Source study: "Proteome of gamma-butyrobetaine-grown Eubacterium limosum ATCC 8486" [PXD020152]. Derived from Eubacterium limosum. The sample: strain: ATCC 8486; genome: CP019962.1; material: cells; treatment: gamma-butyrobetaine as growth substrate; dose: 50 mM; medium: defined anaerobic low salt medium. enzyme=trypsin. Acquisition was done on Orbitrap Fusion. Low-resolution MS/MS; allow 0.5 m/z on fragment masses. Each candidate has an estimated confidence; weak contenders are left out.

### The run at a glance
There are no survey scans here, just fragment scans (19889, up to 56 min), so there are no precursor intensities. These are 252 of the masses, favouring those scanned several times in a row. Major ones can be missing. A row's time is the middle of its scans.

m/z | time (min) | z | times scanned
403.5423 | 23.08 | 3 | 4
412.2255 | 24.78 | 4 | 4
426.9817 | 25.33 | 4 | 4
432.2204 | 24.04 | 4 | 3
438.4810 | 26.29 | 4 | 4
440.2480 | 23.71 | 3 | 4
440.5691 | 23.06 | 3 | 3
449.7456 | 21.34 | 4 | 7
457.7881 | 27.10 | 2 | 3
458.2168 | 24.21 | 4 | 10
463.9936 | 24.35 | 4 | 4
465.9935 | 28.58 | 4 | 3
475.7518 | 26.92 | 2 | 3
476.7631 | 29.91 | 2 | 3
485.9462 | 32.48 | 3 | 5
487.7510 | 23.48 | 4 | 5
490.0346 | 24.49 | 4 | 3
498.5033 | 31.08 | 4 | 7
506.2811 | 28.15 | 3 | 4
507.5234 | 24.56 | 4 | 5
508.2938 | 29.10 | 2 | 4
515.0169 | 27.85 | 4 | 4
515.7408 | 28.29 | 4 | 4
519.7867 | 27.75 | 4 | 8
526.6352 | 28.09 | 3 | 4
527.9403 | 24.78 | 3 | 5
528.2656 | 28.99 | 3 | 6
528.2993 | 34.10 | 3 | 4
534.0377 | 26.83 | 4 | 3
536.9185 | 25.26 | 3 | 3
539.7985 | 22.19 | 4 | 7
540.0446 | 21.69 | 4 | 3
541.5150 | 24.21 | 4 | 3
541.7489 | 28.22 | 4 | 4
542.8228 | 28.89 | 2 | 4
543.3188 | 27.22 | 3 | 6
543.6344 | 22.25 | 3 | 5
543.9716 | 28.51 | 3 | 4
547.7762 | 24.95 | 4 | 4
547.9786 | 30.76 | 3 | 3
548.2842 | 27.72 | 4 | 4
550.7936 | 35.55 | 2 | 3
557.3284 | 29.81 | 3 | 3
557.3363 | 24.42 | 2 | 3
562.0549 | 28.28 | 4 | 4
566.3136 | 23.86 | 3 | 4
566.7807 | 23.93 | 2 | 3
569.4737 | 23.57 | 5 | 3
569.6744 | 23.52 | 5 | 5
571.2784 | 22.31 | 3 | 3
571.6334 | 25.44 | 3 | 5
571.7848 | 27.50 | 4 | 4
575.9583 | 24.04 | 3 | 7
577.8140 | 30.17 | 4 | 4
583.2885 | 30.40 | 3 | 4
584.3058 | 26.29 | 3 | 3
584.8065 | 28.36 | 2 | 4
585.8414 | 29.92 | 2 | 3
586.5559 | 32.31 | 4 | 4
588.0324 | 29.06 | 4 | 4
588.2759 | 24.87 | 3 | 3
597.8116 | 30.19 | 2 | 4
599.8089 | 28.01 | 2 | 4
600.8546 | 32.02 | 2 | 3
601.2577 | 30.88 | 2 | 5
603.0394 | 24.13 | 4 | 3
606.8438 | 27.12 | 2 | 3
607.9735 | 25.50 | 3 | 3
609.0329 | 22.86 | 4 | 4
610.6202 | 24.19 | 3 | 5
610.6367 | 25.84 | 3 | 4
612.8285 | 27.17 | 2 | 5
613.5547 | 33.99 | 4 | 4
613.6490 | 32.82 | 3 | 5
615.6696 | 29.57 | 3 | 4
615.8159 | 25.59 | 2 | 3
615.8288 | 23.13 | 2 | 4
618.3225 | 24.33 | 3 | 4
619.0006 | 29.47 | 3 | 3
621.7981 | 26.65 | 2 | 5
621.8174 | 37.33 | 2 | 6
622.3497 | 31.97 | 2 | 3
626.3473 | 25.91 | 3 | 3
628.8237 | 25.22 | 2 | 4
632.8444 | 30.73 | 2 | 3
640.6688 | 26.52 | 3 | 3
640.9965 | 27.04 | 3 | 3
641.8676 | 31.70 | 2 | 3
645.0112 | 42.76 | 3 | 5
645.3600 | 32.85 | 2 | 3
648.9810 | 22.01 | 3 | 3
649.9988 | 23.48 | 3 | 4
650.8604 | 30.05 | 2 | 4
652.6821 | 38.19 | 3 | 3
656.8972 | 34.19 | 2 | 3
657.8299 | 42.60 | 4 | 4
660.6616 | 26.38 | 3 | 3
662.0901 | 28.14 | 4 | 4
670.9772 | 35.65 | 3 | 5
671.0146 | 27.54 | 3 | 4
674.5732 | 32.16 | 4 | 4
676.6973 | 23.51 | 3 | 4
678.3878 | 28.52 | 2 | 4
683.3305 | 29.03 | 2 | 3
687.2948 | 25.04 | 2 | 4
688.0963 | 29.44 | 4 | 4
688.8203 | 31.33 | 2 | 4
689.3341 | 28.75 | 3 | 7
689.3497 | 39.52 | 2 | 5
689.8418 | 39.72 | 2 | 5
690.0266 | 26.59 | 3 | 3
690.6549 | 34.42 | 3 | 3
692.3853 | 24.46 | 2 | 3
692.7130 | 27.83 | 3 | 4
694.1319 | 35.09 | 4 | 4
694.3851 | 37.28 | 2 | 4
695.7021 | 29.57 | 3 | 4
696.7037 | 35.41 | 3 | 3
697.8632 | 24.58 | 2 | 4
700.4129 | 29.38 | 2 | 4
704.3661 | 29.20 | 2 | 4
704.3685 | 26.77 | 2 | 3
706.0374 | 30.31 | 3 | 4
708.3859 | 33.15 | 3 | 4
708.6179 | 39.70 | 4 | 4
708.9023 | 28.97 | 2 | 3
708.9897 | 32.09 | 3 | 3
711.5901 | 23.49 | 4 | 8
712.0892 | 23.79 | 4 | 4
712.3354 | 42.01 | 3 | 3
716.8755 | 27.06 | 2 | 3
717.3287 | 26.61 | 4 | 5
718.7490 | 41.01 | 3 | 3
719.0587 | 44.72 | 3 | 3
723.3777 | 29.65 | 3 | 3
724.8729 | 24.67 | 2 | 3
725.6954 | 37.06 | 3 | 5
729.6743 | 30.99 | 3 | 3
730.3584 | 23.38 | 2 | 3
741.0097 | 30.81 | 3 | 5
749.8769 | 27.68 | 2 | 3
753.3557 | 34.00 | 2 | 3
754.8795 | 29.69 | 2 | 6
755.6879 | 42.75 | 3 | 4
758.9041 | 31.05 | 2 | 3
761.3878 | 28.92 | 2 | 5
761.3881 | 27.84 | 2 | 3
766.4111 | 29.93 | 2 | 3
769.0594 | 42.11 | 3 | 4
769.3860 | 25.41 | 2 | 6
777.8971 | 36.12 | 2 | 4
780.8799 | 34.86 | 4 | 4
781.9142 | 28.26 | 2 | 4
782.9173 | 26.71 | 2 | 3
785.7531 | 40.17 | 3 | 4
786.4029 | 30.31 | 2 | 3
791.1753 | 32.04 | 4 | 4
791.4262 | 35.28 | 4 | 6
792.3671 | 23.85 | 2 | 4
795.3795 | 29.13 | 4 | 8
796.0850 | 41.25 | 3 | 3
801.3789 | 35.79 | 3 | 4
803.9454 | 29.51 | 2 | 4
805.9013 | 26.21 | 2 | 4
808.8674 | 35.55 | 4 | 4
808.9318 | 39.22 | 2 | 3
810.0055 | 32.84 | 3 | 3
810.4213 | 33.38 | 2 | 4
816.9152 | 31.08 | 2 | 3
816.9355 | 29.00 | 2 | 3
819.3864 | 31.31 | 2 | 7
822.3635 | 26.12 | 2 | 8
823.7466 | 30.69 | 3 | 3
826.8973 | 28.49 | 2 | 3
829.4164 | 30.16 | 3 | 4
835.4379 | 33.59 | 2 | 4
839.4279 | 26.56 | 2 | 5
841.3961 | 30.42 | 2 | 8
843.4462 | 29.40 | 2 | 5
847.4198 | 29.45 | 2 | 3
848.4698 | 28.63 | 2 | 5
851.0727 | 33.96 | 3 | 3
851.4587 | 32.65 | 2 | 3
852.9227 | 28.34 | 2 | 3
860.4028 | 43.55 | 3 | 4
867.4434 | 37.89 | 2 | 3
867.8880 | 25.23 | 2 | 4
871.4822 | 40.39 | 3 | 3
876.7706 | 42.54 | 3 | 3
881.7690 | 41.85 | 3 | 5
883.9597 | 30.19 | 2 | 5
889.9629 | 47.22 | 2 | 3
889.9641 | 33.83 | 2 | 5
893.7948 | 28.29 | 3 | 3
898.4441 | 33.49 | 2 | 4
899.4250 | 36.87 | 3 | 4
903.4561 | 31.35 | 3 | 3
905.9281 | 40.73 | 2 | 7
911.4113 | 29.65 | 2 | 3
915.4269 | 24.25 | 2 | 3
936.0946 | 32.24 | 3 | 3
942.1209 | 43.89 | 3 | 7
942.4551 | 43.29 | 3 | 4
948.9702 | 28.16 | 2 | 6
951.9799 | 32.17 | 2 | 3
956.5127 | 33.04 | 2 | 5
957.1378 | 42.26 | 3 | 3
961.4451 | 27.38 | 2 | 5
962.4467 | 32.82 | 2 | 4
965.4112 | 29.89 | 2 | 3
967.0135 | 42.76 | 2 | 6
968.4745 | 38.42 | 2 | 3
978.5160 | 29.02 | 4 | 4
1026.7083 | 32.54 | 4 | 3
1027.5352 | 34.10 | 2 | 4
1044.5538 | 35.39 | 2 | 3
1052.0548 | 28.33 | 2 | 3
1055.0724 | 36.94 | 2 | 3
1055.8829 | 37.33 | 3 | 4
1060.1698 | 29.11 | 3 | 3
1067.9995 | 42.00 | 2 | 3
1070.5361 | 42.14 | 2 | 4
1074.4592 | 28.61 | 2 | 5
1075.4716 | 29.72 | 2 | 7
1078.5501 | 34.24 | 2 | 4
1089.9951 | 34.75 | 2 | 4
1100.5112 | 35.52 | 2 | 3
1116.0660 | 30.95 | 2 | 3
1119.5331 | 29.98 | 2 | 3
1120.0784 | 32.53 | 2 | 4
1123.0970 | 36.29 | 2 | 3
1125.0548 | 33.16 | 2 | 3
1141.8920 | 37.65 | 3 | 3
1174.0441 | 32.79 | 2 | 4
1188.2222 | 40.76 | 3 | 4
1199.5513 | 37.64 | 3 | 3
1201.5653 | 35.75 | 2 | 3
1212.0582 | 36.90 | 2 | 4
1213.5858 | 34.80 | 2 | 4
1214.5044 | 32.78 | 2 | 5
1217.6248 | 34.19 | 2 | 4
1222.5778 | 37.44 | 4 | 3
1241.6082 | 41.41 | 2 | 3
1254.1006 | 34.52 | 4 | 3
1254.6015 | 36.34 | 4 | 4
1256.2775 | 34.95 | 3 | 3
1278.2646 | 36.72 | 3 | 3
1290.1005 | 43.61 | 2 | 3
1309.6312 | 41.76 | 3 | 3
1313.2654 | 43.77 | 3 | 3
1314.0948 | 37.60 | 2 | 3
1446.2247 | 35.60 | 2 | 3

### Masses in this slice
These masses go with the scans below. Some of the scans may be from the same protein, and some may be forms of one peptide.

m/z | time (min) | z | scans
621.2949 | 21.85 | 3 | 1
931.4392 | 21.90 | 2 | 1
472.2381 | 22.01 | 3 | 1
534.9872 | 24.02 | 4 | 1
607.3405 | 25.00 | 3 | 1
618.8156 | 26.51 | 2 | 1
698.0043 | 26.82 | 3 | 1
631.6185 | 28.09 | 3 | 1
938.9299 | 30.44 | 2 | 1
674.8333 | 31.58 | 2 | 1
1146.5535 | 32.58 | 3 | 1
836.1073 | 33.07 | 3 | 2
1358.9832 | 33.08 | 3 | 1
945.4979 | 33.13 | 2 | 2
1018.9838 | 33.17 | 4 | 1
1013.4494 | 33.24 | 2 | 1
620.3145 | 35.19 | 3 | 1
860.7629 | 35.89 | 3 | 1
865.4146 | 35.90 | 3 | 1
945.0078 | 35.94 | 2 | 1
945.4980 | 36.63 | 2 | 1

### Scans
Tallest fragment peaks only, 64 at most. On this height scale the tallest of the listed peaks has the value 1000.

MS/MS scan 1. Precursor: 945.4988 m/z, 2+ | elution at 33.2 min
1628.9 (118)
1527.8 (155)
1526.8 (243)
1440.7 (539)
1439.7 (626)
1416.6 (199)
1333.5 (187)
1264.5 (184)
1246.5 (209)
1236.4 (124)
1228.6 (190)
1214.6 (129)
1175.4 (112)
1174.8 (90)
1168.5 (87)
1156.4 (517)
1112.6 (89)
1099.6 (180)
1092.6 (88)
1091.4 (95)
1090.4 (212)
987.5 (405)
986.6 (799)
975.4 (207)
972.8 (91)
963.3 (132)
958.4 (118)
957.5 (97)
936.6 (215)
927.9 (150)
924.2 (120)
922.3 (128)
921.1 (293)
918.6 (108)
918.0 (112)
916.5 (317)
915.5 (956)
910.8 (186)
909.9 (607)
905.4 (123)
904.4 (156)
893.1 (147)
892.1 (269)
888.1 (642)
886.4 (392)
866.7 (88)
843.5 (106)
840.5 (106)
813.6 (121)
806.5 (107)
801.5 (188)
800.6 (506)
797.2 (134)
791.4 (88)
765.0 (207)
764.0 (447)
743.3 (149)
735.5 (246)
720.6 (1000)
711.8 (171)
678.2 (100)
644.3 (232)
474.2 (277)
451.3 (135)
Ions assigned:
| m/z | ion |
|---|---|
| 474.2 | y4+ |
| 644.3 | y6+ +GI |
| 743.3 | y7+ +V |
| 800.6 | y8+ +G |
| 915.5 | y9+ +N(deam) |
| 986.6 | y10+ +A |
| 1099.6 | y11+ +I |
| 1214.6 | y12+ +D |
| 1439.7 | y14+ +PQ |
| 720.6 | y14++ |
| 1526.8 | y15+ +S |
| 764.0 | y15++ |
| 813.6 | y16++ +V |
| 451.3 | b4+ |
| 791.4 | b7+ +PQD |
| 904.4 | b8+ +I |
| 975.4 | b9+ +A |
| 1090.4 | b10+ +N(deam) |
| 1246.5 | b12+ +GV |
| 1416.6 | b14+ +GI |
| 1628.9 | b16+ +LV |
| 886.4 | b8-H2O+ |
| 957.5 | b9-H2O+ |
| 958.4 | b9-NH3+ |
| 1228.6 | b12-H2O+ |
| 936.6 | precursor-H2O++ |
| 801.5 | y8+ M+1 |
| 916.5 | y9+ M+1 |
| 987.5 | y10+ M+1 |
| 1091.4 | b10+ M+1 |
| 1440.7 | y14+ M+1 |
| 1527.8 | y15+ M+1 |
Sequence: YTVSPQDIAN(deam)GVGILVDK
Assignment confidence: 99%
Alternative assignments: n/a

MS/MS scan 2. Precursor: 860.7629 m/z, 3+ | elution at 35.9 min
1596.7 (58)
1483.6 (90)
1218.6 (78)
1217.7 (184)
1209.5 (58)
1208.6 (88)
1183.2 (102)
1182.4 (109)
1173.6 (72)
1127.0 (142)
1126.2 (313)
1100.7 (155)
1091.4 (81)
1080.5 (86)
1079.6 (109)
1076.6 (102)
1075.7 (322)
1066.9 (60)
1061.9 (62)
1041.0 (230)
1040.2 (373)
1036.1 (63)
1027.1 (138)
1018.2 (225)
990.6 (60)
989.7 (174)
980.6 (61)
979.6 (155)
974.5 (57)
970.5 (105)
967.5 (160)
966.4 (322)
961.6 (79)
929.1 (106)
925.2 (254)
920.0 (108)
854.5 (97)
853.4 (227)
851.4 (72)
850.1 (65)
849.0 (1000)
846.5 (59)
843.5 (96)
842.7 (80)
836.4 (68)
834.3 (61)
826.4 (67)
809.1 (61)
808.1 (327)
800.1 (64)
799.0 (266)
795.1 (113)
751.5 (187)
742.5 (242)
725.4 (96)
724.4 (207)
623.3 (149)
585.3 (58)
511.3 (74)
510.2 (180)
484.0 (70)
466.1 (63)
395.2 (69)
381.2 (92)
Ions assigned:
| m/z | ion |
|---|---|
| 381.2 | y3+ +YAK |
| 510.2 | y4+ +E |
| 623.3 | y5+ +L |
| 724.4 | y6+ +T |
| 853.4 | y7+ +E |
| 966.4 | y8+ +L |
| 1079.6 | y9+ +I |
| 1208.6 | y10+ +E |
| 795.1 | y13++ +NHE |
| 925.2 | y15++ +FI |
| 989.7 | y16++ +E |
| 1040.2 | y17++ +T |
| 1075.7 | y18++ +A |
| 1126.2 | y19++ +T |
| 751.5 | b13++ |
| 808.1 | b14++ +I |
| 929.1 | b16++ +LE |
| 979.6 | b17++ +T |
| 1036.1 | b18++ +L |
| 1100.7 | b19++ +E |
| 1217.7 | b21++ +YA |
| 836.4 | y7-NH3+ |
| 585.3 | b6-H2O+ |
| 974.5 | b9-H2O+ |
| 1483.6 | b13-H2O+ |
| 742.5 | b13-H2O++ |
| 1596.7 | b14-H2O+ |
| 799.0 | b14-H2O++ |
| 920.0 | b16-H2O++ |
| 970.5 | b17-H2O++ |
| 1027.1 | b18-H2O++ |
| 1091.4 | b19-H2O++ |
| 1182.4 | b20++ or y20++ |
| 511.3 | y4+ M+1 |
| 725.4 | y6+ M+1 |
| 854.5 | y7+ M+1 |
| 967.5 | y8+ M+1 |
| 1080.5 | y9+ M+1 |
| 1209.5 | y10+ M+1 |
Sequence: ESLTATEFINHEEILETLEYAK
Assignment confidence: 99%
Alternative assignments: n/a

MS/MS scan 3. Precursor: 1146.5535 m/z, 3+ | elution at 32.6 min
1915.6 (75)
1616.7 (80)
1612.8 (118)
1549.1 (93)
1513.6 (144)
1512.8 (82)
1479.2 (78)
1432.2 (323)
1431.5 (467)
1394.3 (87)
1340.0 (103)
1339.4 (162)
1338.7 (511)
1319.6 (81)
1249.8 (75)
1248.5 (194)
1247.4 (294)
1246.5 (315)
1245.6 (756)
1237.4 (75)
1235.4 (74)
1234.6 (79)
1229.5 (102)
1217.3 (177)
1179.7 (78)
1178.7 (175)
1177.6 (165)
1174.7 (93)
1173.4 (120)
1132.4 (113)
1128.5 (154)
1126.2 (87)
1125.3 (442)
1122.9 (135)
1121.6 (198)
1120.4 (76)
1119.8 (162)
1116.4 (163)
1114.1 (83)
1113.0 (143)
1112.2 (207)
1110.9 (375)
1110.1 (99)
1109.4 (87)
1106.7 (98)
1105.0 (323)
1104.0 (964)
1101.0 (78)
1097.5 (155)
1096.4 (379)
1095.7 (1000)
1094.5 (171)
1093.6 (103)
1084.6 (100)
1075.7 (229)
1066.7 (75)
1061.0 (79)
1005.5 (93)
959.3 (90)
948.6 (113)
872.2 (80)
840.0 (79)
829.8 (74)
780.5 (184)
Ions assigned:
| m/z | ion |
|---|---|
| 780.5 | y14++ |
| 829.8 | y15++ +V |
| 1095.7 | y20++ |
| 1173.4 | y22++ +GV |
| 1217.3 | y23++ +S |
| 1245.6 | y24++ +G |
| 1338.7 | y25++ +W |
| 1431.5 | y27++ +GQ |
| 1512.8 | y28++ +Y |
| 1612.8 | y30++ +EA |
| 1075.7 | y30+++ |
| 1229.5 | b12-H2O+ |
Sequence: LVEAYGQWGSGVPMSDTVSGSYNNSYIIADKK via the M+1 peak
Assignment confidence: 90%
Alternative assignments: n/a

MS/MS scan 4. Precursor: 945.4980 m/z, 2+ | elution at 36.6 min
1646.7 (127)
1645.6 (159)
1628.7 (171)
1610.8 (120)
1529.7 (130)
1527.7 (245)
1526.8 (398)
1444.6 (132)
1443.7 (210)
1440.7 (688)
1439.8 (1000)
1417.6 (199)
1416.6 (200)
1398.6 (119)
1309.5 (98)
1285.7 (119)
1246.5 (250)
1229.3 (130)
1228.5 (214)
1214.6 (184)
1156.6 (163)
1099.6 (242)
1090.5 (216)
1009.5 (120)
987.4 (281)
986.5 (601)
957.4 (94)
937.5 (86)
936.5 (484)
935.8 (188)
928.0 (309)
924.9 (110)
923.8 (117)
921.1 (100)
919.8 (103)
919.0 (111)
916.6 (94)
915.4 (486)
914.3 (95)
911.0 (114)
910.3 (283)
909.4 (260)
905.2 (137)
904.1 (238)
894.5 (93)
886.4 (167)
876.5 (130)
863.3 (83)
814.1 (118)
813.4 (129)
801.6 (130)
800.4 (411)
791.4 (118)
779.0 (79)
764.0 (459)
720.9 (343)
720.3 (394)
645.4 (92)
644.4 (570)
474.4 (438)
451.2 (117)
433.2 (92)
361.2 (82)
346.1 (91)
Same precursor as scan 1, but 3 min later. The peaks in common include that scan's y10+, y11+, y12+, y14+, y14++, y15+, y15++ and y16++.
Ions assigned:
| m/z | ion |
|---|---|
| 361.2 | y3+ +VDK |
| 474.4 | y4+ +L |
| 644.4 | y6+ +GI |
| 800.4 | y8+ +GV |
| 915.4 | y9+ +N(deam) |
| 986.5 | y10+ +A |
| 1099.6 | y11+ +I |
| 1214.6 | y12+ +D |
| 1439.8 | y14+ +PQ |
| 720.3 | y14++ |
| 1526.8 | y15+ +S |
| 764.0 | y15++ |
| 813.4 | y16++ +V |
| 451.2 | b4+ |
| 791.4 | b7+ +PQD |
| 1090.5 | b10+ +IAN(deam) |
| 1246.5 | b12+ +GV |
| 1416.6 | b14+ +GI |
| 1529.7 | b15+ +L |
| 1628.7 | b16+ +V |
| 346.1 | b3-H2O+ |
| 433.2 | b4-H2O+ |
| 886.4 | b8-H2O+ |
| 957.4 | b9-H2O+ |
| 1228.5 | b12-H2O+ |
| 1398.6 | b14-H2O+ |
| 1610.8 | b16-H2O+ |
| 936.5 | precursor-H2O++ |
| 645.4 | y6+ M+1 |
| 801.6 | y8+ M+1 |
| 916.6 | y9+ M+1 |
| 987.4 | y10+ M+1 |
| 1229.3 | b12-H2O+ M+1 |
| 1417.6 | b14+ M+1 |
| 1440.7 | y14+ M+1 |
| 1527.7 | y15+ M+1 |
Sequence: YTVSPQDIAN(deam)GVGILVDK
Assignment confidence: 99%
Alternative assignments: n/a

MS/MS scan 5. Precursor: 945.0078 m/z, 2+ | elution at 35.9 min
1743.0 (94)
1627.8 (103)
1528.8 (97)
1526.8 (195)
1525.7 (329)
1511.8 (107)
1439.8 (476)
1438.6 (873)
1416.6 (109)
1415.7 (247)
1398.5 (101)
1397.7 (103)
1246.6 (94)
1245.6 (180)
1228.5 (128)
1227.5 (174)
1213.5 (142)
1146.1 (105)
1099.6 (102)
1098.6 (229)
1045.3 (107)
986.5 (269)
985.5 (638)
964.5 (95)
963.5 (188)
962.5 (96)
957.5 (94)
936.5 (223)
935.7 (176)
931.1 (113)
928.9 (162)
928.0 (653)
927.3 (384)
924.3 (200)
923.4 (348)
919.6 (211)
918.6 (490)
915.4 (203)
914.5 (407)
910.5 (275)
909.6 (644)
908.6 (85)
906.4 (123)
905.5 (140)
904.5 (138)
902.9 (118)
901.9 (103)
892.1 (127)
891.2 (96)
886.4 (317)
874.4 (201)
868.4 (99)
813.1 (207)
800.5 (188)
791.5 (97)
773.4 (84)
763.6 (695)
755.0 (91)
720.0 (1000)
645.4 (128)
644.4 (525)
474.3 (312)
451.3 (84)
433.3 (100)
Compared with scan 4, the neutral mass is about 0.98 Da lighter. Recurring here: that scan's b4+, y4+, y6+, y8+, y14++, y15++ and y16++.
Ions assigned:
| m/z | ion |
|---|---|
| 474.3 | y4+ |
| 644.4 | y6+ +GI |
| 800.5 | y8+ +GV |
| 914.5 | y9+ +N |
| 985.5 | y10+ +A |
| 1098.6 | y11+ +I |
| 1213.5 | y12+ +D |
| 1438.6 | y14+ +PQ |
| 720.0 | y14++ |
| 1525.7 | y15+ +S |
| 763.6 | y15++ |
| 813.1 | y16++ +V |
| 451.3 | b4+ |
| 904.5 | b8+ |
| 1245.6 | b12+ |
| 1415.7 | b14+ +GI |
| 1528.8 | b15+ +L |
| 1627.8 | b16+ +V |
| 1743.0 | b17+ +D |
| 433.3 | b4-H2O+ |
| 773.4 | b7-H2O+ |
| 886.4 | b8-H2O+ |
| 957.5 | b9-H2O+ |
| 1227.5 | b12-H2O+ |
| 1397.7 | b14-H2O+ |
| 645.4 | y6+ M+1 |
| 915.4 | y9+ M+1 |
| 986.5 | y10+ M+1 |
| 1099.6 | y11+ M+1 |
| 1246.6 | b12+ M+1 |
| 1398.5 | b14-H2O+ M+1 |
| 1416.6 | b14+ M+1 |
| 1439.8 | y14+ M+1 |
| 1526.8 | y15+ M+1 |
Sequence: YTVSPQDIANGVGILVDK
Assignment confidence: 99%
Alternative assignments: n/a

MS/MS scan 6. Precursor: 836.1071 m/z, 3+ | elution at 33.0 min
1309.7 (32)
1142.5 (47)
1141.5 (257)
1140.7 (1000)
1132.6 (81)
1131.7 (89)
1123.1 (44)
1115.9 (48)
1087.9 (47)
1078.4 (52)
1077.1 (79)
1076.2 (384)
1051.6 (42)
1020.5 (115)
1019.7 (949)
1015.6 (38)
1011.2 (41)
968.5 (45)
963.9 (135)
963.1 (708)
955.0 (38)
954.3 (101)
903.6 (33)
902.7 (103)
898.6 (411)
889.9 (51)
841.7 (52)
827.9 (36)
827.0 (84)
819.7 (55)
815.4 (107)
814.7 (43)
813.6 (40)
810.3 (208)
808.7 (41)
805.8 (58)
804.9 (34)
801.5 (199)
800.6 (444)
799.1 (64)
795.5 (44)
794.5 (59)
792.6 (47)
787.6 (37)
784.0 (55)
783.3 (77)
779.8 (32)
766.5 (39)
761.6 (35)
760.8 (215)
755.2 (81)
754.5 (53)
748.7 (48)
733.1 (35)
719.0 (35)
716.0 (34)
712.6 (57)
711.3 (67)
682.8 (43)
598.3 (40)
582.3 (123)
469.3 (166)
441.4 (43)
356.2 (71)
Ions assigned:
| m/z | ion |
|---|---|
| 968.5 | y8+ |
| 898.6 | y15++ |
| 963.1 | y16++ +E |
| 1019.7 | y17++ +I |
| 1076.2 | y18++ +I |
| 1140.7 | y19++ +E |
| 356.2 | b3+ +IIE |
| 469.3 | b4+ +I |
| 582.3 | b5+ +I |
| 711.3 | b6+ +E |
| 1309.7 | b11+ |
| 1131.7 | y19-H2O++ |
| 760.8 | y19+++ or b13-H2O++ |
| 954.3 | y16-NH3++ or y16-H2O++ |
Sequence: IIEIIENNQIETQEELAEHLK
Assignment confidence: 90%
Alternative assignments: n/a

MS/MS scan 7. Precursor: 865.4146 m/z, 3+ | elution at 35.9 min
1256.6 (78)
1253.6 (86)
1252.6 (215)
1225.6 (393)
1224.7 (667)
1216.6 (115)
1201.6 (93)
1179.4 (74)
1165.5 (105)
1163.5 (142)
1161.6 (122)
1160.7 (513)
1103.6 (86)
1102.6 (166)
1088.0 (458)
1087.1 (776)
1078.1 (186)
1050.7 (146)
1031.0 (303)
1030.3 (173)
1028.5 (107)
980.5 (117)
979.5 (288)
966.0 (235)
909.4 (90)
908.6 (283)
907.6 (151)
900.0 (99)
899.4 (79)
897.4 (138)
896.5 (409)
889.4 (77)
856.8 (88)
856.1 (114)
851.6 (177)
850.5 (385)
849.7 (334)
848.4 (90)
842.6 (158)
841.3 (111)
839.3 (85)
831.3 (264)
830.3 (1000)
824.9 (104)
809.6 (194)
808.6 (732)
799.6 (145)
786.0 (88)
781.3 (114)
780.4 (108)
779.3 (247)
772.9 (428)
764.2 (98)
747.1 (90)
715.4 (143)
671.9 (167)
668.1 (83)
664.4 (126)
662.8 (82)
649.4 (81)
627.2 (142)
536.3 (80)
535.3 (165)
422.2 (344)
Ions assigned:
| m/z | ion |
|---|---|
| 422.2 | y3+ +FQK |
| 535.3 | y4+ +I |
| 664.4 | y5+ +E |
| 779.3 | y6+ +D |
| 979.5 | y8+ +IS |
| 1050.7 | y9+ +A |
| 1165.5 | y10+ +D |
| 1252.6 | y11+ +S |
| 849.7 | y15++ |
| 907.6 | y16++ +D |
| 1163.5 | y21++ |
| 781.3 | b7+ |
| 896.5 | b8+ +D |
| 671.9 | b12++ |
| 715.4 | b13++ +S |
| 772.9 | b14++ +D |
| 808.6 | b15++ +A |
| 908.6 | b17++ +IS |
| 966.0 | b18++ +D |
| 1087.1 | b20++ +EI |
| 1160.7 | b21++ +F |
| 1224.7 | b22++ +Q |
| 848.4 | y7-H2O+ |
| 856.1 | b16-H2O++ |
| 1078.1 | b20-H2O++ |
| 780.4 | y6+ M+1 |
| 897.4 | b8+ M+1 |
| 980.5 | y8+ M+1 |
| 1253.6 | y11+ M+1 |
Sequence: IRPADDIDPDSFSDAISDEIFQK
Assignment confidence: 99%
Alternative assignments: n/a

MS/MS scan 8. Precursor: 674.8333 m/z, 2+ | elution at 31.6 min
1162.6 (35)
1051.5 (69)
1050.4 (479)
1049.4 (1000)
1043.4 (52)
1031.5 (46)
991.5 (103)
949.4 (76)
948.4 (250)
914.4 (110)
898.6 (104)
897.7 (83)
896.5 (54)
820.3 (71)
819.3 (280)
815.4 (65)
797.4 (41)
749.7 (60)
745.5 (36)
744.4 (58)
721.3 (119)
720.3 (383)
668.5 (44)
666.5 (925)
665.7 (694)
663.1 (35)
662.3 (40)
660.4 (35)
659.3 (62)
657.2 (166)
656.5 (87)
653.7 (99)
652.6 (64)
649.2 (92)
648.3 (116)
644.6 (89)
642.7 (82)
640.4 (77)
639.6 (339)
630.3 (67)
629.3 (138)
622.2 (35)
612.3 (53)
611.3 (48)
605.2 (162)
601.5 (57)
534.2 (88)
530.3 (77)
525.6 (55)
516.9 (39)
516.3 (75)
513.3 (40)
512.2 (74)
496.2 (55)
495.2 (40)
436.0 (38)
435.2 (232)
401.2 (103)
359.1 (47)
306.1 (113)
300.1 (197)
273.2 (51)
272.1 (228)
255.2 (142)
Ions assigned:
| m/z | ion |
|---|---|
| 306.1 | y2+ +MR |
| 435.2 | y3+ +E |
| 534.2 | y4+ +V |
| 605.2 | y5+ +A |
| 720.3 | y6+ +D |
| 819.3 | y7+ +V |
| 948.4 | y8+ +E |
| 1049.4 | y9+ +T |
| 1162.6 | y10+ +L |
| 300.1 | b2+ +WL |
| 401.2 | b3+ +T |
| 530.3 | b4+ +E |
| 629.3 | b5+ +V |
| 744.4 | b6+ +D |
| 815.4 | b7+ +A |
| 914.4 | b8+ +V |
| 1043.4 | b9+ +E |
| 512.2 | b4-H2O+ |
| 611.3 | b5-H2O+ |
| 797.4 | b7-H2O+ |
| 896.5 | b8-H2O+ |
| 272.1 | a2+ |
| 665.7 | precursor-H2O++ |
| 436.0 | y3+ M+1 |
| 630.3 | b5+ M+1 |
| 721.3 | y6+ M+1 |
| 745.5 | b6+ M+1 |
| 820.3 | y7+ M+1 |
| 949.4 | y8+ M+1 |
| 1050.4 | y9+ M+1 |
Sequence: WLTEVDAVEMR
Assignment confidence: 99%
Alternative assignments: n/a

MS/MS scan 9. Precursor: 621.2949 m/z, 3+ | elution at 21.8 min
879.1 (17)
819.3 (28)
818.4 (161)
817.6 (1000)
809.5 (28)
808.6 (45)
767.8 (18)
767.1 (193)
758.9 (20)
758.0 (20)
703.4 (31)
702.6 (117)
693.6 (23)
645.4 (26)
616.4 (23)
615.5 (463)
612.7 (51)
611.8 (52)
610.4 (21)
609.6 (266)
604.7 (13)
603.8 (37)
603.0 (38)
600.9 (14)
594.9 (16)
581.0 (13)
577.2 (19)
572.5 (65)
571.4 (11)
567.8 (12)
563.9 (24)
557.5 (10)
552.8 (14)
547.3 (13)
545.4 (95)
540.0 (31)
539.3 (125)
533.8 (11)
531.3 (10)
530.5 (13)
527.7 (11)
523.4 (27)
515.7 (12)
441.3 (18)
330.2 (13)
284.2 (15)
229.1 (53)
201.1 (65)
Ions assigned:
| m/z | ion |
|---|---|
| 645.4 | y12++ |
| 702.6 | y13++ +N |
| 767.1 | y14++ +E |
| 817.6 | y15++ +T |
| 545.4 | y15+++ |
| 229.1 | b2+ +DL |
| 539.3 | y15-H2O+++ |
| 201.1 | a2+ |
| 615.5 | precursor-H2O+++ |
Sequence: DLTENTESEEAGKPVDK
Assignment confidence: 90%
Alternative assignments: n/a

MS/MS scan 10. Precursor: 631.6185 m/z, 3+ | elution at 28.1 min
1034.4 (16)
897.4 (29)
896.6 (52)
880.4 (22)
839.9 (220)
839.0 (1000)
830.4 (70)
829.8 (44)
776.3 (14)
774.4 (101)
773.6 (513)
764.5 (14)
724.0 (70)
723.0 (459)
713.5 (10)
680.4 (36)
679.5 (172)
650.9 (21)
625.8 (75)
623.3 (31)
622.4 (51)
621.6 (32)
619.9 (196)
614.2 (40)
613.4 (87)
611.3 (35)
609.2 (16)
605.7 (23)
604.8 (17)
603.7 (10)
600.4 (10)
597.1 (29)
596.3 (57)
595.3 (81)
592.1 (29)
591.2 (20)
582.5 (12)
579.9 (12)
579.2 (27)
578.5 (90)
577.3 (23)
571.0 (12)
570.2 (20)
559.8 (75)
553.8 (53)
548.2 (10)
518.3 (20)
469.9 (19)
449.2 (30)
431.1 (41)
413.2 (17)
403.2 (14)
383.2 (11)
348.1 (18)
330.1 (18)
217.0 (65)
Ions assigned:
| m/z | ion |
|---|---|
| 650.9 | y11++ |
| 679.5 | y12++ +G |
| 723.0 | y13++ +S |
| 773.6 | y14++ +T |
| 839.0 | y15++ +M |
| 896.6 | y16++ +D |
| 217.0 | b2+ +TD |
| 449.2 | b4+ +MT |
| 591.2 | b11++ |
| 431.1 | b4-H2O+ |
| 625.8 | precursor-H2O+++ |
Sequence: TDMTSGC(cam)SDLIDHAIEK
Assignment confidence: 99%
Alternative assignments: n/a

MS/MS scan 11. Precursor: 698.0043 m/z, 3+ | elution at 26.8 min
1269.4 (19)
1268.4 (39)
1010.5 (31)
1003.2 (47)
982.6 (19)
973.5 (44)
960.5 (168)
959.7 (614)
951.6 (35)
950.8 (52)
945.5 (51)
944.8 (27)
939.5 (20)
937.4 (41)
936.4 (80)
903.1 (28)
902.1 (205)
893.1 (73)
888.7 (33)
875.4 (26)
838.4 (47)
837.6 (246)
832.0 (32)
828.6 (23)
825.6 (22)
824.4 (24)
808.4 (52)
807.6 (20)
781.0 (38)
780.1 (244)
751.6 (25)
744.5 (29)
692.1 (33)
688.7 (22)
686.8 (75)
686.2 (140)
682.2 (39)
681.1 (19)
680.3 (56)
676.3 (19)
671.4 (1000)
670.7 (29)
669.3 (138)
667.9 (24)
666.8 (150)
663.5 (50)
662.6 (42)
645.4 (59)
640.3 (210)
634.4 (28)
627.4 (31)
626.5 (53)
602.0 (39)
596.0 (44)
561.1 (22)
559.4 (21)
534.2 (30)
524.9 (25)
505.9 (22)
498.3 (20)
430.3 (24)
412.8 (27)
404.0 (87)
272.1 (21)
Ions assigned:
| m/z | ion |
|---|---|
| 430.3 | y4+ |
| 559.4 | y5+ +E |
| 824.4 | y7+ +QH |
| 939.5 | y8+ +D |
| 1010.5 | y9+ +A |
| 751.6 | y13++ |
| 780.1 | y14++ +G |
| 837.6 | y15++ +D |
| 902.1 | y16++ +E |
| 959.7 | y17++ +D |
| 640.3 | y17+++ |
| 1003.2 | y18++ +S |
| 669.3 | y18+++ |
| 534.2 | b5+ |
| 1268.4 | b12+ |
| 832.0 | b15++ +QHE |
| 973.5 | b18++ +LLG |
| 272.1 | b3-H2O+ |
| 686.2 | y12-H2O++ or b7-H2O+ |
| 1269.4 | b12+ M+1 |
Sequence: SSDEDGLHLQADQHELLGK
Assignment confidence: 99%
Alternative assignments: n/a

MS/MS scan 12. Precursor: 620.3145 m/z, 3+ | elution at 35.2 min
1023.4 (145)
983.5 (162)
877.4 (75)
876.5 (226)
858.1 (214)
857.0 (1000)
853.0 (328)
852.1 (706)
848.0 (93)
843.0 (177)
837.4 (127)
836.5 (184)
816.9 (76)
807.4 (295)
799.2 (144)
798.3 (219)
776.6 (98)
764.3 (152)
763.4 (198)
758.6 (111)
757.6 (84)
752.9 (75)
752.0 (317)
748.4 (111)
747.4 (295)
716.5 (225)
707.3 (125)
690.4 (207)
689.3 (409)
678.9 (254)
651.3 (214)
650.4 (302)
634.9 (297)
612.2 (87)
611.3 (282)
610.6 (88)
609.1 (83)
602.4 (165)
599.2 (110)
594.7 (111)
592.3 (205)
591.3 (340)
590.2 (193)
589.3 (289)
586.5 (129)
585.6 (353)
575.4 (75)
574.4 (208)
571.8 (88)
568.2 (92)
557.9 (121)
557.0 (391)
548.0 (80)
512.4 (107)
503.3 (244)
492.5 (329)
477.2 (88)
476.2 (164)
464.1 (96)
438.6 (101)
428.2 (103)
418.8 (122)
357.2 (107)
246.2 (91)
Ions assigned:
| m/z | ion |
|---|---|
| 246.2 | y2+ +VK |
| 503.3 | y5+ +GTV |
| 574.4 | y6+ +A |
| 689.3 | y7+ +D |
| 836.5 | y8+ +F |
| 418.8 | y8++ |
| 983.5 | y9+ +F |
| 492.5 | y9++ |
| 557.0 | y10++ +E |
| 634.9 | y12++ +GV |
| 716.5 | y13++ +Y |
| 752.0 | y14++ +A |
| 852.1 | y16++ +AE |
| 357.2 | b4+ |
| 428.2 | b5+ +A |
| 591.3 | b6+ +Y |
| 747.4 | b8+ +GV |
| 876.5 | b9+ +E |
| 438.6 | b9++ |
| 1023.4 | b10+ +F |
| 512.4 | b10++ |
| 585.6 | b11++ +F |
| 678.9 | b13++ +DA |
| 857.0 | b17++ |
| 707.3 | b14++ or y13-H2O++ |
| 807.4 | b16++ or y15-H2O++ |
| 575.4 | y6+ M+1 |
| 690.4 | y7+ M+1 |
| 748.4 | b8+ M+1 |
| 837.4 | y8+ M+1 |
| 877.4 | b9+ M+1 |
Sequence: GVAEAYGVEFFDAGTVVK
Assignment confidence: 99%
Alternative assignments: n/a

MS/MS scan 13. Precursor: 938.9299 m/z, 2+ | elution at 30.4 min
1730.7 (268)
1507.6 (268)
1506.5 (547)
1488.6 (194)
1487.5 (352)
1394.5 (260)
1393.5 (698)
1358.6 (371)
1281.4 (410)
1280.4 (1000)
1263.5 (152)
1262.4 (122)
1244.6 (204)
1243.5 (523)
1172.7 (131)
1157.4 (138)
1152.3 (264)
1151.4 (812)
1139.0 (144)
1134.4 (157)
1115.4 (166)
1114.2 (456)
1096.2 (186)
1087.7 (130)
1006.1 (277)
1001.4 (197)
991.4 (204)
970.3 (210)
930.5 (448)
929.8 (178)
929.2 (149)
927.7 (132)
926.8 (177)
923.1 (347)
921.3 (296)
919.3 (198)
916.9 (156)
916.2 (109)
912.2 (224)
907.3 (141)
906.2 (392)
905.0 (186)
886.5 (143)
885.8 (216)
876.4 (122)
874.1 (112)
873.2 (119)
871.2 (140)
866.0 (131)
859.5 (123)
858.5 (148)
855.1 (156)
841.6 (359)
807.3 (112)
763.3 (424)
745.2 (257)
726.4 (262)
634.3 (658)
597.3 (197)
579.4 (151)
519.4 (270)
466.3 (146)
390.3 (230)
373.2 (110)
Ions assigned:
| m/z | ion |
|---|---|
| 390.3 | y3+ +NEK |
| 519.4 | y4+ +E |
| 634.3 | y5+ +D |
| 763.3 | y6+ +E |
| 876.4 | y7+ +L |
| 991.4 | y8+ +D |
| 1151.4 | y9+ +C(cam) |
| 1280.4 | y10+ +E |
| 1393.5 | y11+ +L |
| 1506.5 | y12+ +L |
| 597.3 | b6+ |
| 726.4 | b7+ +E |
| 886.5 | b8+ +C(cam) |
| 1001.4 | b9+ +D |
| 1243.5 | b11+ +LE |
| 1358.6 | b12+ +D |
| 1487.5 | b13+ +E |
| 1730.7 | b15+ +NE |
| 373.2 | y3-NH3+ |
| 1134.4 | y9-NH3+ |
| 1262.4 | y10-H2O+ |
| 1263.5 | y10-NH3+ |
| 466.3 | b5-H2O+ |
| 579.4 | b6-H2O+ |
| 745.2 | y6-H2O+ or y12-H2O++ |
| 858.5 | y7-H2O+ or a8+ |
| 929.8 | precursor-H2O++ |
| 1152.3 | y9+ M+1 |
| 1244.6 | b11+ M+1 |
| 1281.4 | y10+ M+1 |
| 1394.5 | y11+ M+1 |
| 1488.6 | b13+ M+1 |
| 1507.6 | y12+ M+1 |
Sequence: EAAVLLEC(cam)DLEDENEK
Assignment confidence: 99%
Alternative assignments: n/a

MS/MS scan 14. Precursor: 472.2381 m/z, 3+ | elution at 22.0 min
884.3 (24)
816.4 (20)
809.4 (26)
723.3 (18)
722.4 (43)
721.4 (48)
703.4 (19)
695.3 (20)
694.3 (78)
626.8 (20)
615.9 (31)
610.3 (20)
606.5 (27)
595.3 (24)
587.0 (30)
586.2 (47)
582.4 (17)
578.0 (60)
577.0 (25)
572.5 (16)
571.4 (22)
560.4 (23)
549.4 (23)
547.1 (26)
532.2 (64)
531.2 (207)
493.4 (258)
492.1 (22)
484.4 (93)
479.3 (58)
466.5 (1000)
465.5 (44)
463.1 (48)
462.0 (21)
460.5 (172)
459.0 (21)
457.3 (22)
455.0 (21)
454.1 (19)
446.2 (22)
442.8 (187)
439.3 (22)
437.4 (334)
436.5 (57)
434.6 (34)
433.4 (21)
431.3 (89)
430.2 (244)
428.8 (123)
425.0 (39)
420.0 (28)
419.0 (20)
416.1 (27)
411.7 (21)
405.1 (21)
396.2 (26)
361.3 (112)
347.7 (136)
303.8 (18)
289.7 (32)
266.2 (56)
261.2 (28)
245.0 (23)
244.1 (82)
Ions assigned:
| m/z | ion |
|---|---|
| 244.1 | y2+ +PK |
| 430.2 | y4+ +GE |
| 531.2 | y5+ +T |
| 694.3 | y6+ +Y |
| 347.7 | y6++ |
| 809.4 | y7+ +D |
| 615.9 | y11++ |
| 549.4 | b5+ |
| 721.4 | b7+ +GD |
| 361.3 | b7++ |
| 884.3 | b8+ +Y |
| 442.8 | b8++ |
| 493.4 | b9++ +T |
| 586.2 | b11++ +GE |
| 484.4 | b9-H2O++ |
| 466.5 | precursor-H2O+++ |
| 431.3 | y4+ M+1 |
| 695.3 | y6+ M+1 |
Sequence: ALHQVGDYTGEPK
Assignment confidence: 99%
Alternative assignments: n/a

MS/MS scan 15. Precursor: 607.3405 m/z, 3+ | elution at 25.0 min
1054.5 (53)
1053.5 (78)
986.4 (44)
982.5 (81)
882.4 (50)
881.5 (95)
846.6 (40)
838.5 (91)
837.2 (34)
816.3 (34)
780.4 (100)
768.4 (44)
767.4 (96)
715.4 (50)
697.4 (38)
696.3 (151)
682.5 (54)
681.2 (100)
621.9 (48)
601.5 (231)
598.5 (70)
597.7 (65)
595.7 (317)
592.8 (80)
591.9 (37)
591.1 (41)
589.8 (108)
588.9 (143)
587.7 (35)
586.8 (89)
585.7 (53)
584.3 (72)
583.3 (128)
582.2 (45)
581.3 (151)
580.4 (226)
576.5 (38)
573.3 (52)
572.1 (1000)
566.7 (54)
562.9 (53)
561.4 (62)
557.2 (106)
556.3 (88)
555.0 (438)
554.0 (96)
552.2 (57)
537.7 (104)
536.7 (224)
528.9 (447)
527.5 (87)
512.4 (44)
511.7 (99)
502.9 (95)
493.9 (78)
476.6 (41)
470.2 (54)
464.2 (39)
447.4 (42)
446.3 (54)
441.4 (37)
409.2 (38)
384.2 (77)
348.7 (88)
Ions assigned:
| m/z | ion |
|---|---|
| 552.2 | y4+ |
| 681.2 | y5+ +E |
| 780.4 | y6+ +V |
| 881.5 | y7+ +T |
| 982.5 | y8+ +T |
| 1053.5 | y9+ +A |
| 527.5 | y9++ |
| 562.9 | y10++ +A |
| 583.3 | b5+ |
| 696.3 | b6+ +I |
| 348.7 | b6++ |
| 767.4 | b7+ +A |
| 384.2 | b7++ |
| 838.5 | b8+ +A |
| 554.0 | y10-H2O++ |
| 601.5 | precursor-H2O+++ |
| 697.4 | b6+ M+1 |
| 768.4 | b7+ M+1 |
| 882.4 | y7+ M+1 |
| 1054.5 | y9+ M+1 |
Sequence: RVNVNIAATTVENYKK
Assignment confidence: 99%
Alternative assignments: n/a

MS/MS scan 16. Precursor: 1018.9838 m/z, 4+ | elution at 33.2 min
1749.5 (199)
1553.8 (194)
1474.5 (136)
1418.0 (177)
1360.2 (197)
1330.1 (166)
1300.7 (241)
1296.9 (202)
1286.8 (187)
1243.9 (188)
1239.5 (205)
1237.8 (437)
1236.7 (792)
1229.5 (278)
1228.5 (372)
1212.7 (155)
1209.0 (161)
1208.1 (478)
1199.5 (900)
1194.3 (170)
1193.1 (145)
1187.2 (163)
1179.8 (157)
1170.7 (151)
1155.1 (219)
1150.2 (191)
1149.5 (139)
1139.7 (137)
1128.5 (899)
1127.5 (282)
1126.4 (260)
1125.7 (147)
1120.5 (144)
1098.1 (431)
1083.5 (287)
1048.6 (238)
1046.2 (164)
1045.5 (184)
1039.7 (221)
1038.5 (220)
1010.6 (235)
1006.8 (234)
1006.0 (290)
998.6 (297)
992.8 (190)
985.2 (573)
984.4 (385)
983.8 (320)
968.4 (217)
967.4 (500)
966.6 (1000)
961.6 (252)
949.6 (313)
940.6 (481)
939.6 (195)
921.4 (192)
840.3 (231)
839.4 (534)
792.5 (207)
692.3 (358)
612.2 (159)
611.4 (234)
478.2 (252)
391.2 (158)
Ions assigned:
| m/z | ion |
|---|---|
| 391.2 | y3+ +DTR |
| 478.2 | y4+ +S |
| 692.3 | y6+ +DV |
| 839.4 | y7+ +F |
| 967.4 | y8+ +Q |
| 1038.5 | y9+ +A |
| 1239.5 | y11+ +NS |
| 984.4 | y17++ |
| 1048.6 | y18++ +E |
| 1098.1 | y19++ +V |
| 1179.8 | y20++ +Y |
| 1208.1 | y21++ +G |
| 1236.7 | y22++ +G |
| 949.6 | y26+++ |
| 1155.1 | y33+++ |
| 611.4 | b6+ |
| 939.6 | b9+ +SQI |
| 1083.5 | b11+ +SG |
| 1360.2 | b27++ |
| 1418.0 | b28++ +D |
| 1553.8 | b31++ +NSA |
| 1170.7 | y20-H2O++ |
| 998.6 | a10+ |
| 840.3 | y7+ M+1 |
| 968.4 | y8+ M+1 |
Sequence: VLDLGISQISGGSSTSVGGYVEPEKEEDNSAQFDVSDTR
Assignment confidence: 99%
Alternative assignments: n/a

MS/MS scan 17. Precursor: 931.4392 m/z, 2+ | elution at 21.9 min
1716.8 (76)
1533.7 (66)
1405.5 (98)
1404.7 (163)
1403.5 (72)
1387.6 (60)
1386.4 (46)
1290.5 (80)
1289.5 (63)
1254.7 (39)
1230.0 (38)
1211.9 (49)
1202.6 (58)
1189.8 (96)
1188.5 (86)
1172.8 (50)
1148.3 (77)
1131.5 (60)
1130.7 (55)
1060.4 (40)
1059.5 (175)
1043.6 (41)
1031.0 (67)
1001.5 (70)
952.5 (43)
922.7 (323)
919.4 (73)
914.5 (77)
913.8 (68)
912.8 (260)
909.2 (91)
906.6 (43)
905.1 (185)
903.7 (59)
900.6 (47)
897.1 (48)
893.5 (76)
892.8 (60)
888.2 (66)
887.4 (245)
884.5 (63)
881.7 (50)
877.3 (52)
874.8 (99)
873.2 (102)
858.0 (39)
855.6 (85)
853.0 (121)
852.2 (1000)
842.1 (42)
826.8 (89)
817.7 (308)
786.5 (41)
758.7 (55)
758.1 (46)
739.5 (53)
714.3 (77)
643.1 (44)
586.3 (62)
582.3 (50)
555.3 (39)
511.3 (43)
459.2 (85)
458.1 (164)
Ions assigned:
| m/z | ion |
|---|---|
| 458.1 | y4+ |
| 586.3 | y5+ +K |
| 643.1 | y6+ +G |
| 714.3 | y7+ +A |
| 1059.5 | y10+ +SEE |
| 1188.5 | y11+ +E |
| 1289.5 | y12+ +T |
| 1403.5 | y13+ +N |
| 817.7 | y15++ +TE |
| 1148.3 | b10+ |
| 1404.7 | b13+ +AGK |
| 555.3 | b5-H2O+ |
| 873.2 | b8-NH3+ |
| 1001.5 | b9-H2O+ |
| 1387.6 | b13-NH3+ |
| 922.7 | precursor-H2O++ |
| 1060.4 | y10+ M+1 |
Sequence: DLTENTESEEAGKPVDK
Assignment confidence: 99%
Alternative assignments: n/a

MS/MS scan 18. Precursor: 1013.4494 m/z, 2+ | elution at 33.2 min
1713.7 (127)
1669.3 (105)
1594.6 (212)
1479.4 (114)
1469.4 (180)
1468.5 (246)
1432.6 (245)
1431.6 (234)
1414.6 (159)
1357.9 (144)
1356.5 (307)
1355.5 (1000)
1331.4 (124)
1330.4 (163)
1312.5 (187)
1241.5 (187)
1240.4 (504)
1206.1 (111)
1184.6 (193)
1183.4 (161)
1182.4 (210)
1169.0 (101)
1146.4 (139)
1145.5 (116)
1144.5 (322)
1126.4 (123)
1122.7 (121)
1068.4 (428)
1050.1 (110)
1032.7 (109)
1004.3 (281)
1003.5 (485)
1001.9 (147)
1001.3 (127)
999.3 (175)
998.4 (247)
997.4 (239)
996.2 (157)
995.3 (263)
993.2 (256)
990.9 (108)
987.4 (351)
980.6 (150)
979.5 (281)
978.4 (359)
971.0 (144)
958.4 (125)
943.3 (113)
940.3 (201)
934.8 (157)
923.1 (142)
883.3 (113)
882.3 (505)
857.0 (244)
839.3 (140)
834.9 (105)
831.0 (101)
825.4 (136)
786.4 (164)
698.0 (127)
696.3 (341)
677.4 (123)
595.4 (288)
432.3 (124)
Ions assigned:
| m/z | ion |
|---|---|
| 432.3 | y3+ +EQR |
| 595.4 | y4+ +Y |
| 696.3 | y5+ +T |
| 882.3 | y7+ +GE |
| 997.4 | y8+ +D |
| 1068.4 | y9+ +A |
| 1240.4 | y11+ +GD |
| 1355.5 | y12+ +N(deam) |
| 1468.5 | y13+ +I |
| 857.0 | y15++ +DE |
| 786.4 | b7+ |
| 958.4 | b9+ +GD |
| 1144.5 | b11+ +AD |
| 1330.4 | b13+ +GE |
| 1431.6 | b14+ +T |
| 1594.6 | b15+ +Y |
| 1126.4 | b11-H2O+ |
| 1312.5 | b13-H2O+ |
| 1414.6 | b14-NH3+ |
| 825.4 | y6+ or b8-H2O+ |
| 883.3 | y7+ M+1 |
| 1145.5 | b11+ M+1 |
| 1241.5 | y11+ M+1 |
| 1331.4 | b13+ M+1 |
| 1356.5 | y12+ M+1 |
| 1432.6 | b14+ M+1 |
| 1469.4 | y13+ M+1 |
Sequence: SLLDEIN(deam)GDADGETYEQR
Assignment confidence: 99%
Alternative assignments: n/a

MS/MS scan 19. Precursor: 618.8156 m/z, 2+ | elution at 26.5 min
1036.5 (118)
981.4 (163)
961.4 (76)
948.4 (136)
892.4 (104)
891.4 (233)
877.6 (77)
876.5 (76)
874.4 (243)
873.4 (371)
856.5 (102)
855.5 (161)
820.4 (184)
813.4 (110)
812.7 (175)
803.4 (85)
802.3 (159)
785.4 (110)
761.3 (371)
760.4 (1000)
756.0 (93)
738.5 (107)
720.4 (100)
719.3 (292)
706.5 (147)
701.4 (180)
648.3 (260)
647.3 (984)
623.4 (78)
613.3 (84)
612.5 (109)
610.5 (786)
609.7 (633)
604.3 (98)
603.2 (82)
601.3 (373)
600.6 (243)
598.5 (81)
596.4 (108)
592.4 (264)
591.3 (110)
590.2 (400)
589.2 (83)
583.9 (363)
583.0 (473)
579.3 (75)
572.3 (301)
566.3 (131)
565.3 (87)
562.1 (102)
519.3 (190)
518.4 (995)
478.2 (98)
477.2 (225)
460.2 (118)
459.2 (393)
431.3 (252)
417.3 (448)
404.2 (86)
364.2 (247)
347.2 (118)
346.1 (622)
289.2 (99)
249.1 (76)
Ions assigned:
| m/z | ion |
|---|---|
| 289.2 | y2+ +NR |
| 346.1 | y3+ +G |
| 417.3 | y4+ +A |
| 518.4 | y5+ +T |
| 647.3 | y6+ +E |
| 760.4 | y7+ +L |
| 873.4 | y8+ +I |
| 1036.5 | y9+ +Y |
| 364.2 | b3+ +EAY |
| 477.2 | b4+ +I |
| 590.2 | b5+ +L |
| 719.3 | b6+ +E |
| 820.4 | b7+ +T |
| 891.4 | b8+ +A |
| 948.4 | b9+ +G |
| 855.5 | y8-H2O+ |
| 459.2 | b4-H2O+ |
| 572.3 | b5-H2O+ |
| 701.4 | b6-H2O+ |
| 802.3 | b7-H2O+ |
| 609.7 | precursor-H2O++ |
| 460.2 | b4-H2O+ M+1 |
| 478.2 | b4+ M+1 |
| 519.3 | y5+ M+1 |
| 591.3 | b5+ M+1 |
| 648.3 | y6+ M+1 |
| 720.4 | b6+ M+1 |
| 761.3 | y7+ M+1 |
| 803.4 | b7-H2O+ M+1 |
| 856.5 | y8-H2O+ M+1 |
| 874.4 | y8+ M+1 |
| 892.4 | b8+ M+1 |
Sequence: EAYILETAGNR
Assignment confidence: 99%
Alternative assignments: n/a

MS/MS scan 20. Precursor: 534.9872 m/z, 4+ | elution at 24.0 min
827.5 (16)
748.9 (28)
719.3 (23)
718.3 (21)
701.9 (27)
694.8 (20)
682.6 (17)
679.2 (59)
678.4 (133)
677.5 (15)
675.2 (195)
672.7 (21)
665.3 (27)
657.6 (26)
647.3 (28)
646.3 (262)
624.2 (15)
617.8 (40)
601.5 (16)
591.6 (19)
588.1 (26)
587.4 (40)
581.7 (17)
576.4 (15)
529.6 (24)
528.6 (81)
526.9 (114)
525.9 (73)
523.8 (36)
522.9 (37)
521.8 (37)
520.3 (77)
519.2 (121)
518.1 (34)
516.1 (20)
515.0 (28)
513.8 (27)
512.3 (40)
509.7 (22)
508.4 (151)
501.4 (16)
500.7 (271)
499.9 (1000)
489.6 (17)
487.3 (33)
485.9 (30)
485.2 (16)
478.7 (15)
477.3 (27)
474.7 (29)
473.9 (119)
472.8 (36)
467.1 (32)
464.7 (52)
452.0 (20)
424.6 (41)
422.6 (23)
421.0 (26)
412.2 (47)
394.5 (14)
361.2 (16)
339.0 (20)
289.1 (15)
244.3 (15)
Ions assigned:
| m/z | ion |
|---|---|
| 718.3 | y6+ |
| 473.9 | y8++ +PM |
| 617.8 | y10++ +C(cam)Q |
| 748.9 | y12++ +FD |
| 499.9 | y12+++ |
| 646.3 | y16+++ |
| 675.2 | y11++ or y17+++ |
Sequence: NSDRPAFDC(cam)QPMAYHEAK
Assignment confidence: 99%
Alternative assignments: n/a

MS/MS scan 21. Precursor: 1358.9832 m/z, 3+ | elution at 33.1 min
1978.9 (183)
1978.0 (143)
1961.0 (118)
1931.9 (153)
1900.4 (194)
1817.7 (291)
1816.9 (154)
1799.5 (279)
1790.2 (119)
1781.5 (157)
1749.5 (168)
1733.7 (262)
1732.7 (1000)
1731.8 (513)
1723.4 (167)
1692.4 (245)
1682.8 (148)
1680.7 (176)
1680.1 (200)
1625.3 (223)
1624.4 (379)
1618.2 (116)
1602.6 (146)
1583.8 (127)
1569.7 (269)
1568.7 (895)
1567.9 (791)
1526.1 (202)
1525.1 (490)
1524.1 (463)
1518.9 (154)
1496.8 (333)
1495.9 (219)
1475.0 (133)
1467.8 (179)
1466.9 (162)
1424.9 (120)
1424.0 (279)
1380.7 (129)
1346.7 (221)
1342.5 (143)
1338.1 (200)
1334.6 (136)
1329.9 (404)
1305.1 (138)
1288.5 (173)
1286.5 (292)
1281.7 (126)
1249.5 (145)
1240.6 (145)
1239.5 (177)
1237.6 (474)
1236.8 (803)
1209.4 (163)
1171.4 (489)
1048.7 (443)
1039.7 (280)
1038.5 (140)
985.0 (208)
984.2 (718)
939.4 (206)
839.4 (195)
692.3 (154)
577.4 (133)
Ions assigned:
| m/z | ion |
|---|---|
| 577.4 | y5+ |
| 692.3 | y6+ +D |
| 839.4 | y7+ +F |
| 1038.5 | y9+ +AQ |
| 1239.5 | y11+ +NS |
| 984.2 | y17++ |
| 1048.7 | y18++ +E |
| 1236.8 | y22++ |
| 1329.9 | y24++ +SV |
| 1424.0 | y26++ +ST |
| 1495.9 | y28++ +GS |
| 1524.1 | y29++ +G |
| 1567.9 | y30++ +S |
| 1624.4 | y31++ +I |
| 1731.8 | y33++ +SQ |
| 1816.9 | y35++ +GI |
| 1249.5 | y36+++ +L |
| 939.4 | b9+ |
| 1978.0 | b21+ |
| 1475.0 | b29++ |
| 1618.2 | b32++ +SAQ |
| 1583.8 | b17-H2O+ |
| 1240.6 | y11+ M+1 |
| 1978.9 | b21+ M+1 |
Sequence: VLDLGISQISGGSSTSVGGYVEPEKEEDNSAQFDVSDTR via the M+2 peak
Assignment confidence: 90%
Alternative assignments: VLDLGISQISGGSSTSVGGYVEPEKEEDN(deam)SAQFDVSDTR via the M+1 peak, probability 5%

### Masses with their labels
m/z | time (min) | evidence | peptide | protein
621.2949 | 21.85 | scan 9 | DLTENTESEEAGKPVDK | Dipeptidase (A0AAC9W4N5)
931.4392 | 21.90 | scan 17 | DLTENTESEEAGKPVDK | Dipeptidase (A0AAC9W4N5)
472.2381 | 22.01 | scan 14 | ALHQVGDYTGEPK | Arylesterase (A0AAC9W4W8)
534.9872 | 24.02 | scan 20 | NSDRPAFDC(cam)QPMAYHEAK | Dipeptidase (A0AAC9W4N5)
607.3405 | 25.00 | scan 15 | RVNVNIAATTVENYKK | [FeFe] hydrogenase H-cluster radical SAM maturase HydG (A0AAC9QUA7)
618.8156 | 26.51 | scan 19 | EAYILETAGNR | Dipeptidase (A0AAC9W4N5)
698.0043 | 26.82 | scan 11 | SSDEDGLHLQADQHELLGK | Arylesterase (A0AAC9W4W8)
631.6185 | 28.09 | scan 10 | TDMTSGC(cam)SDLIDHAIEK | Dipeptidase (A0AAC9W4N5)
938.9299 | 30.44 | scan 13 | EAAVLLEC(cam)DLEDENEK | [FeFe] hydrogenase H-cluster radical SAM maturase HydG (A0AAC9QUA7)
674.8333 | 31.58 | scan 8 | WLTEVDAVEMR | Dipeptidase (A0AAC9W4N5)
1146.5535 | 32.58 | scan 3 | LVEAYGQWGSGVPMSDTVSGSYNNSYIIADKK via the M+1 peak | Dipeptidase (A0AAC9W4N5)
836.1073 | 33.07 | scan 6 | IIEIIENNQIETQEELAEHLK | argR
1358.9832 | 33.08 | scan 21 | VLDLGISQISGGSSTSVGGYVEPEKEEDNSAQFDVSDTR via the M+2 peak | [FeFe] hydrogenase H-cluster radical SAM maturase HydG (A0AAC9QUA7)
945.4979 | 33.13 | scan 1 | YTVSPQDIAN(deam)GVGILVDK | Arylesterase (A0AAC9W4W8)
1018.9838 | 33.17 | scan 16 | VLDLGISQISGGSSTSVGGYVEPEKEEDNSAQFDVSDTR | [FeFe] hydrogenase H-cluster radical SAM maturase HydG (A0AAC9QUA7)
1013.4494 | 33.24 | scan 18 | SLLDEIN(deam)GDADGETYEQR | Dipeptidase (A0AAC9W4N5)
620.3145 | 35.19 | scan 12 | GVAEAYGVEFFDAGTVVK | Arylesterase (A0AAC9W4W8)
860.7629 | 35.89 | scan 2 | ESLTATEFINHEEILETLEYAK | [FeFe] hydrogenase H-cluster radical SAM maturase HydG (A0AAC9QUA7)
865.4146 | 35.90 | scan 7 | IRPADDIDPDSFSDAISDEIFQK | [FeFe] hydrogenase H-cluster radical SAM maturase HydG (A0AAC9QUA7)
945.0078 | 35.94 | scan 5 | YTVSPQDIANGVGILVDK | Arylesterase (A0AAC9W4W8)
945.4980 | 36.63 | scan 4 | YTVSPQDIAN(deam)GVGILVDK | Arylesterase (A0AAC9W4W8)

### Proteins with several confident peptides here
- Scans 1, 4, 5, 11, 12 and 14: 4 peptides of Arylesterase (B2M23_19330, A0AAC9W4W8). These scans cover residues 101-131 and 168-204 of its 215 residues.
- Scans 2, 7, 13, 15, 16 and 21: 5 peptides of [FeFe] hydrogenase H-cluster radical SAM maturase HydG (B2M23_09770, A0AAC9QUA7). These scans cover residues 5-26, 52-67, 172-187, 279-301 and 329-367 of its 472 residues.
- Scans 3, 8, 9, 10, 17, 18, 19 and 20: 7 peptides of Dipeptidase (B2M23_18215, A0AAC9W4N5). These scans cover residues 22-39, 94-110, 138-180, 201-217, 389-406 and 421-431 of its 472 residues.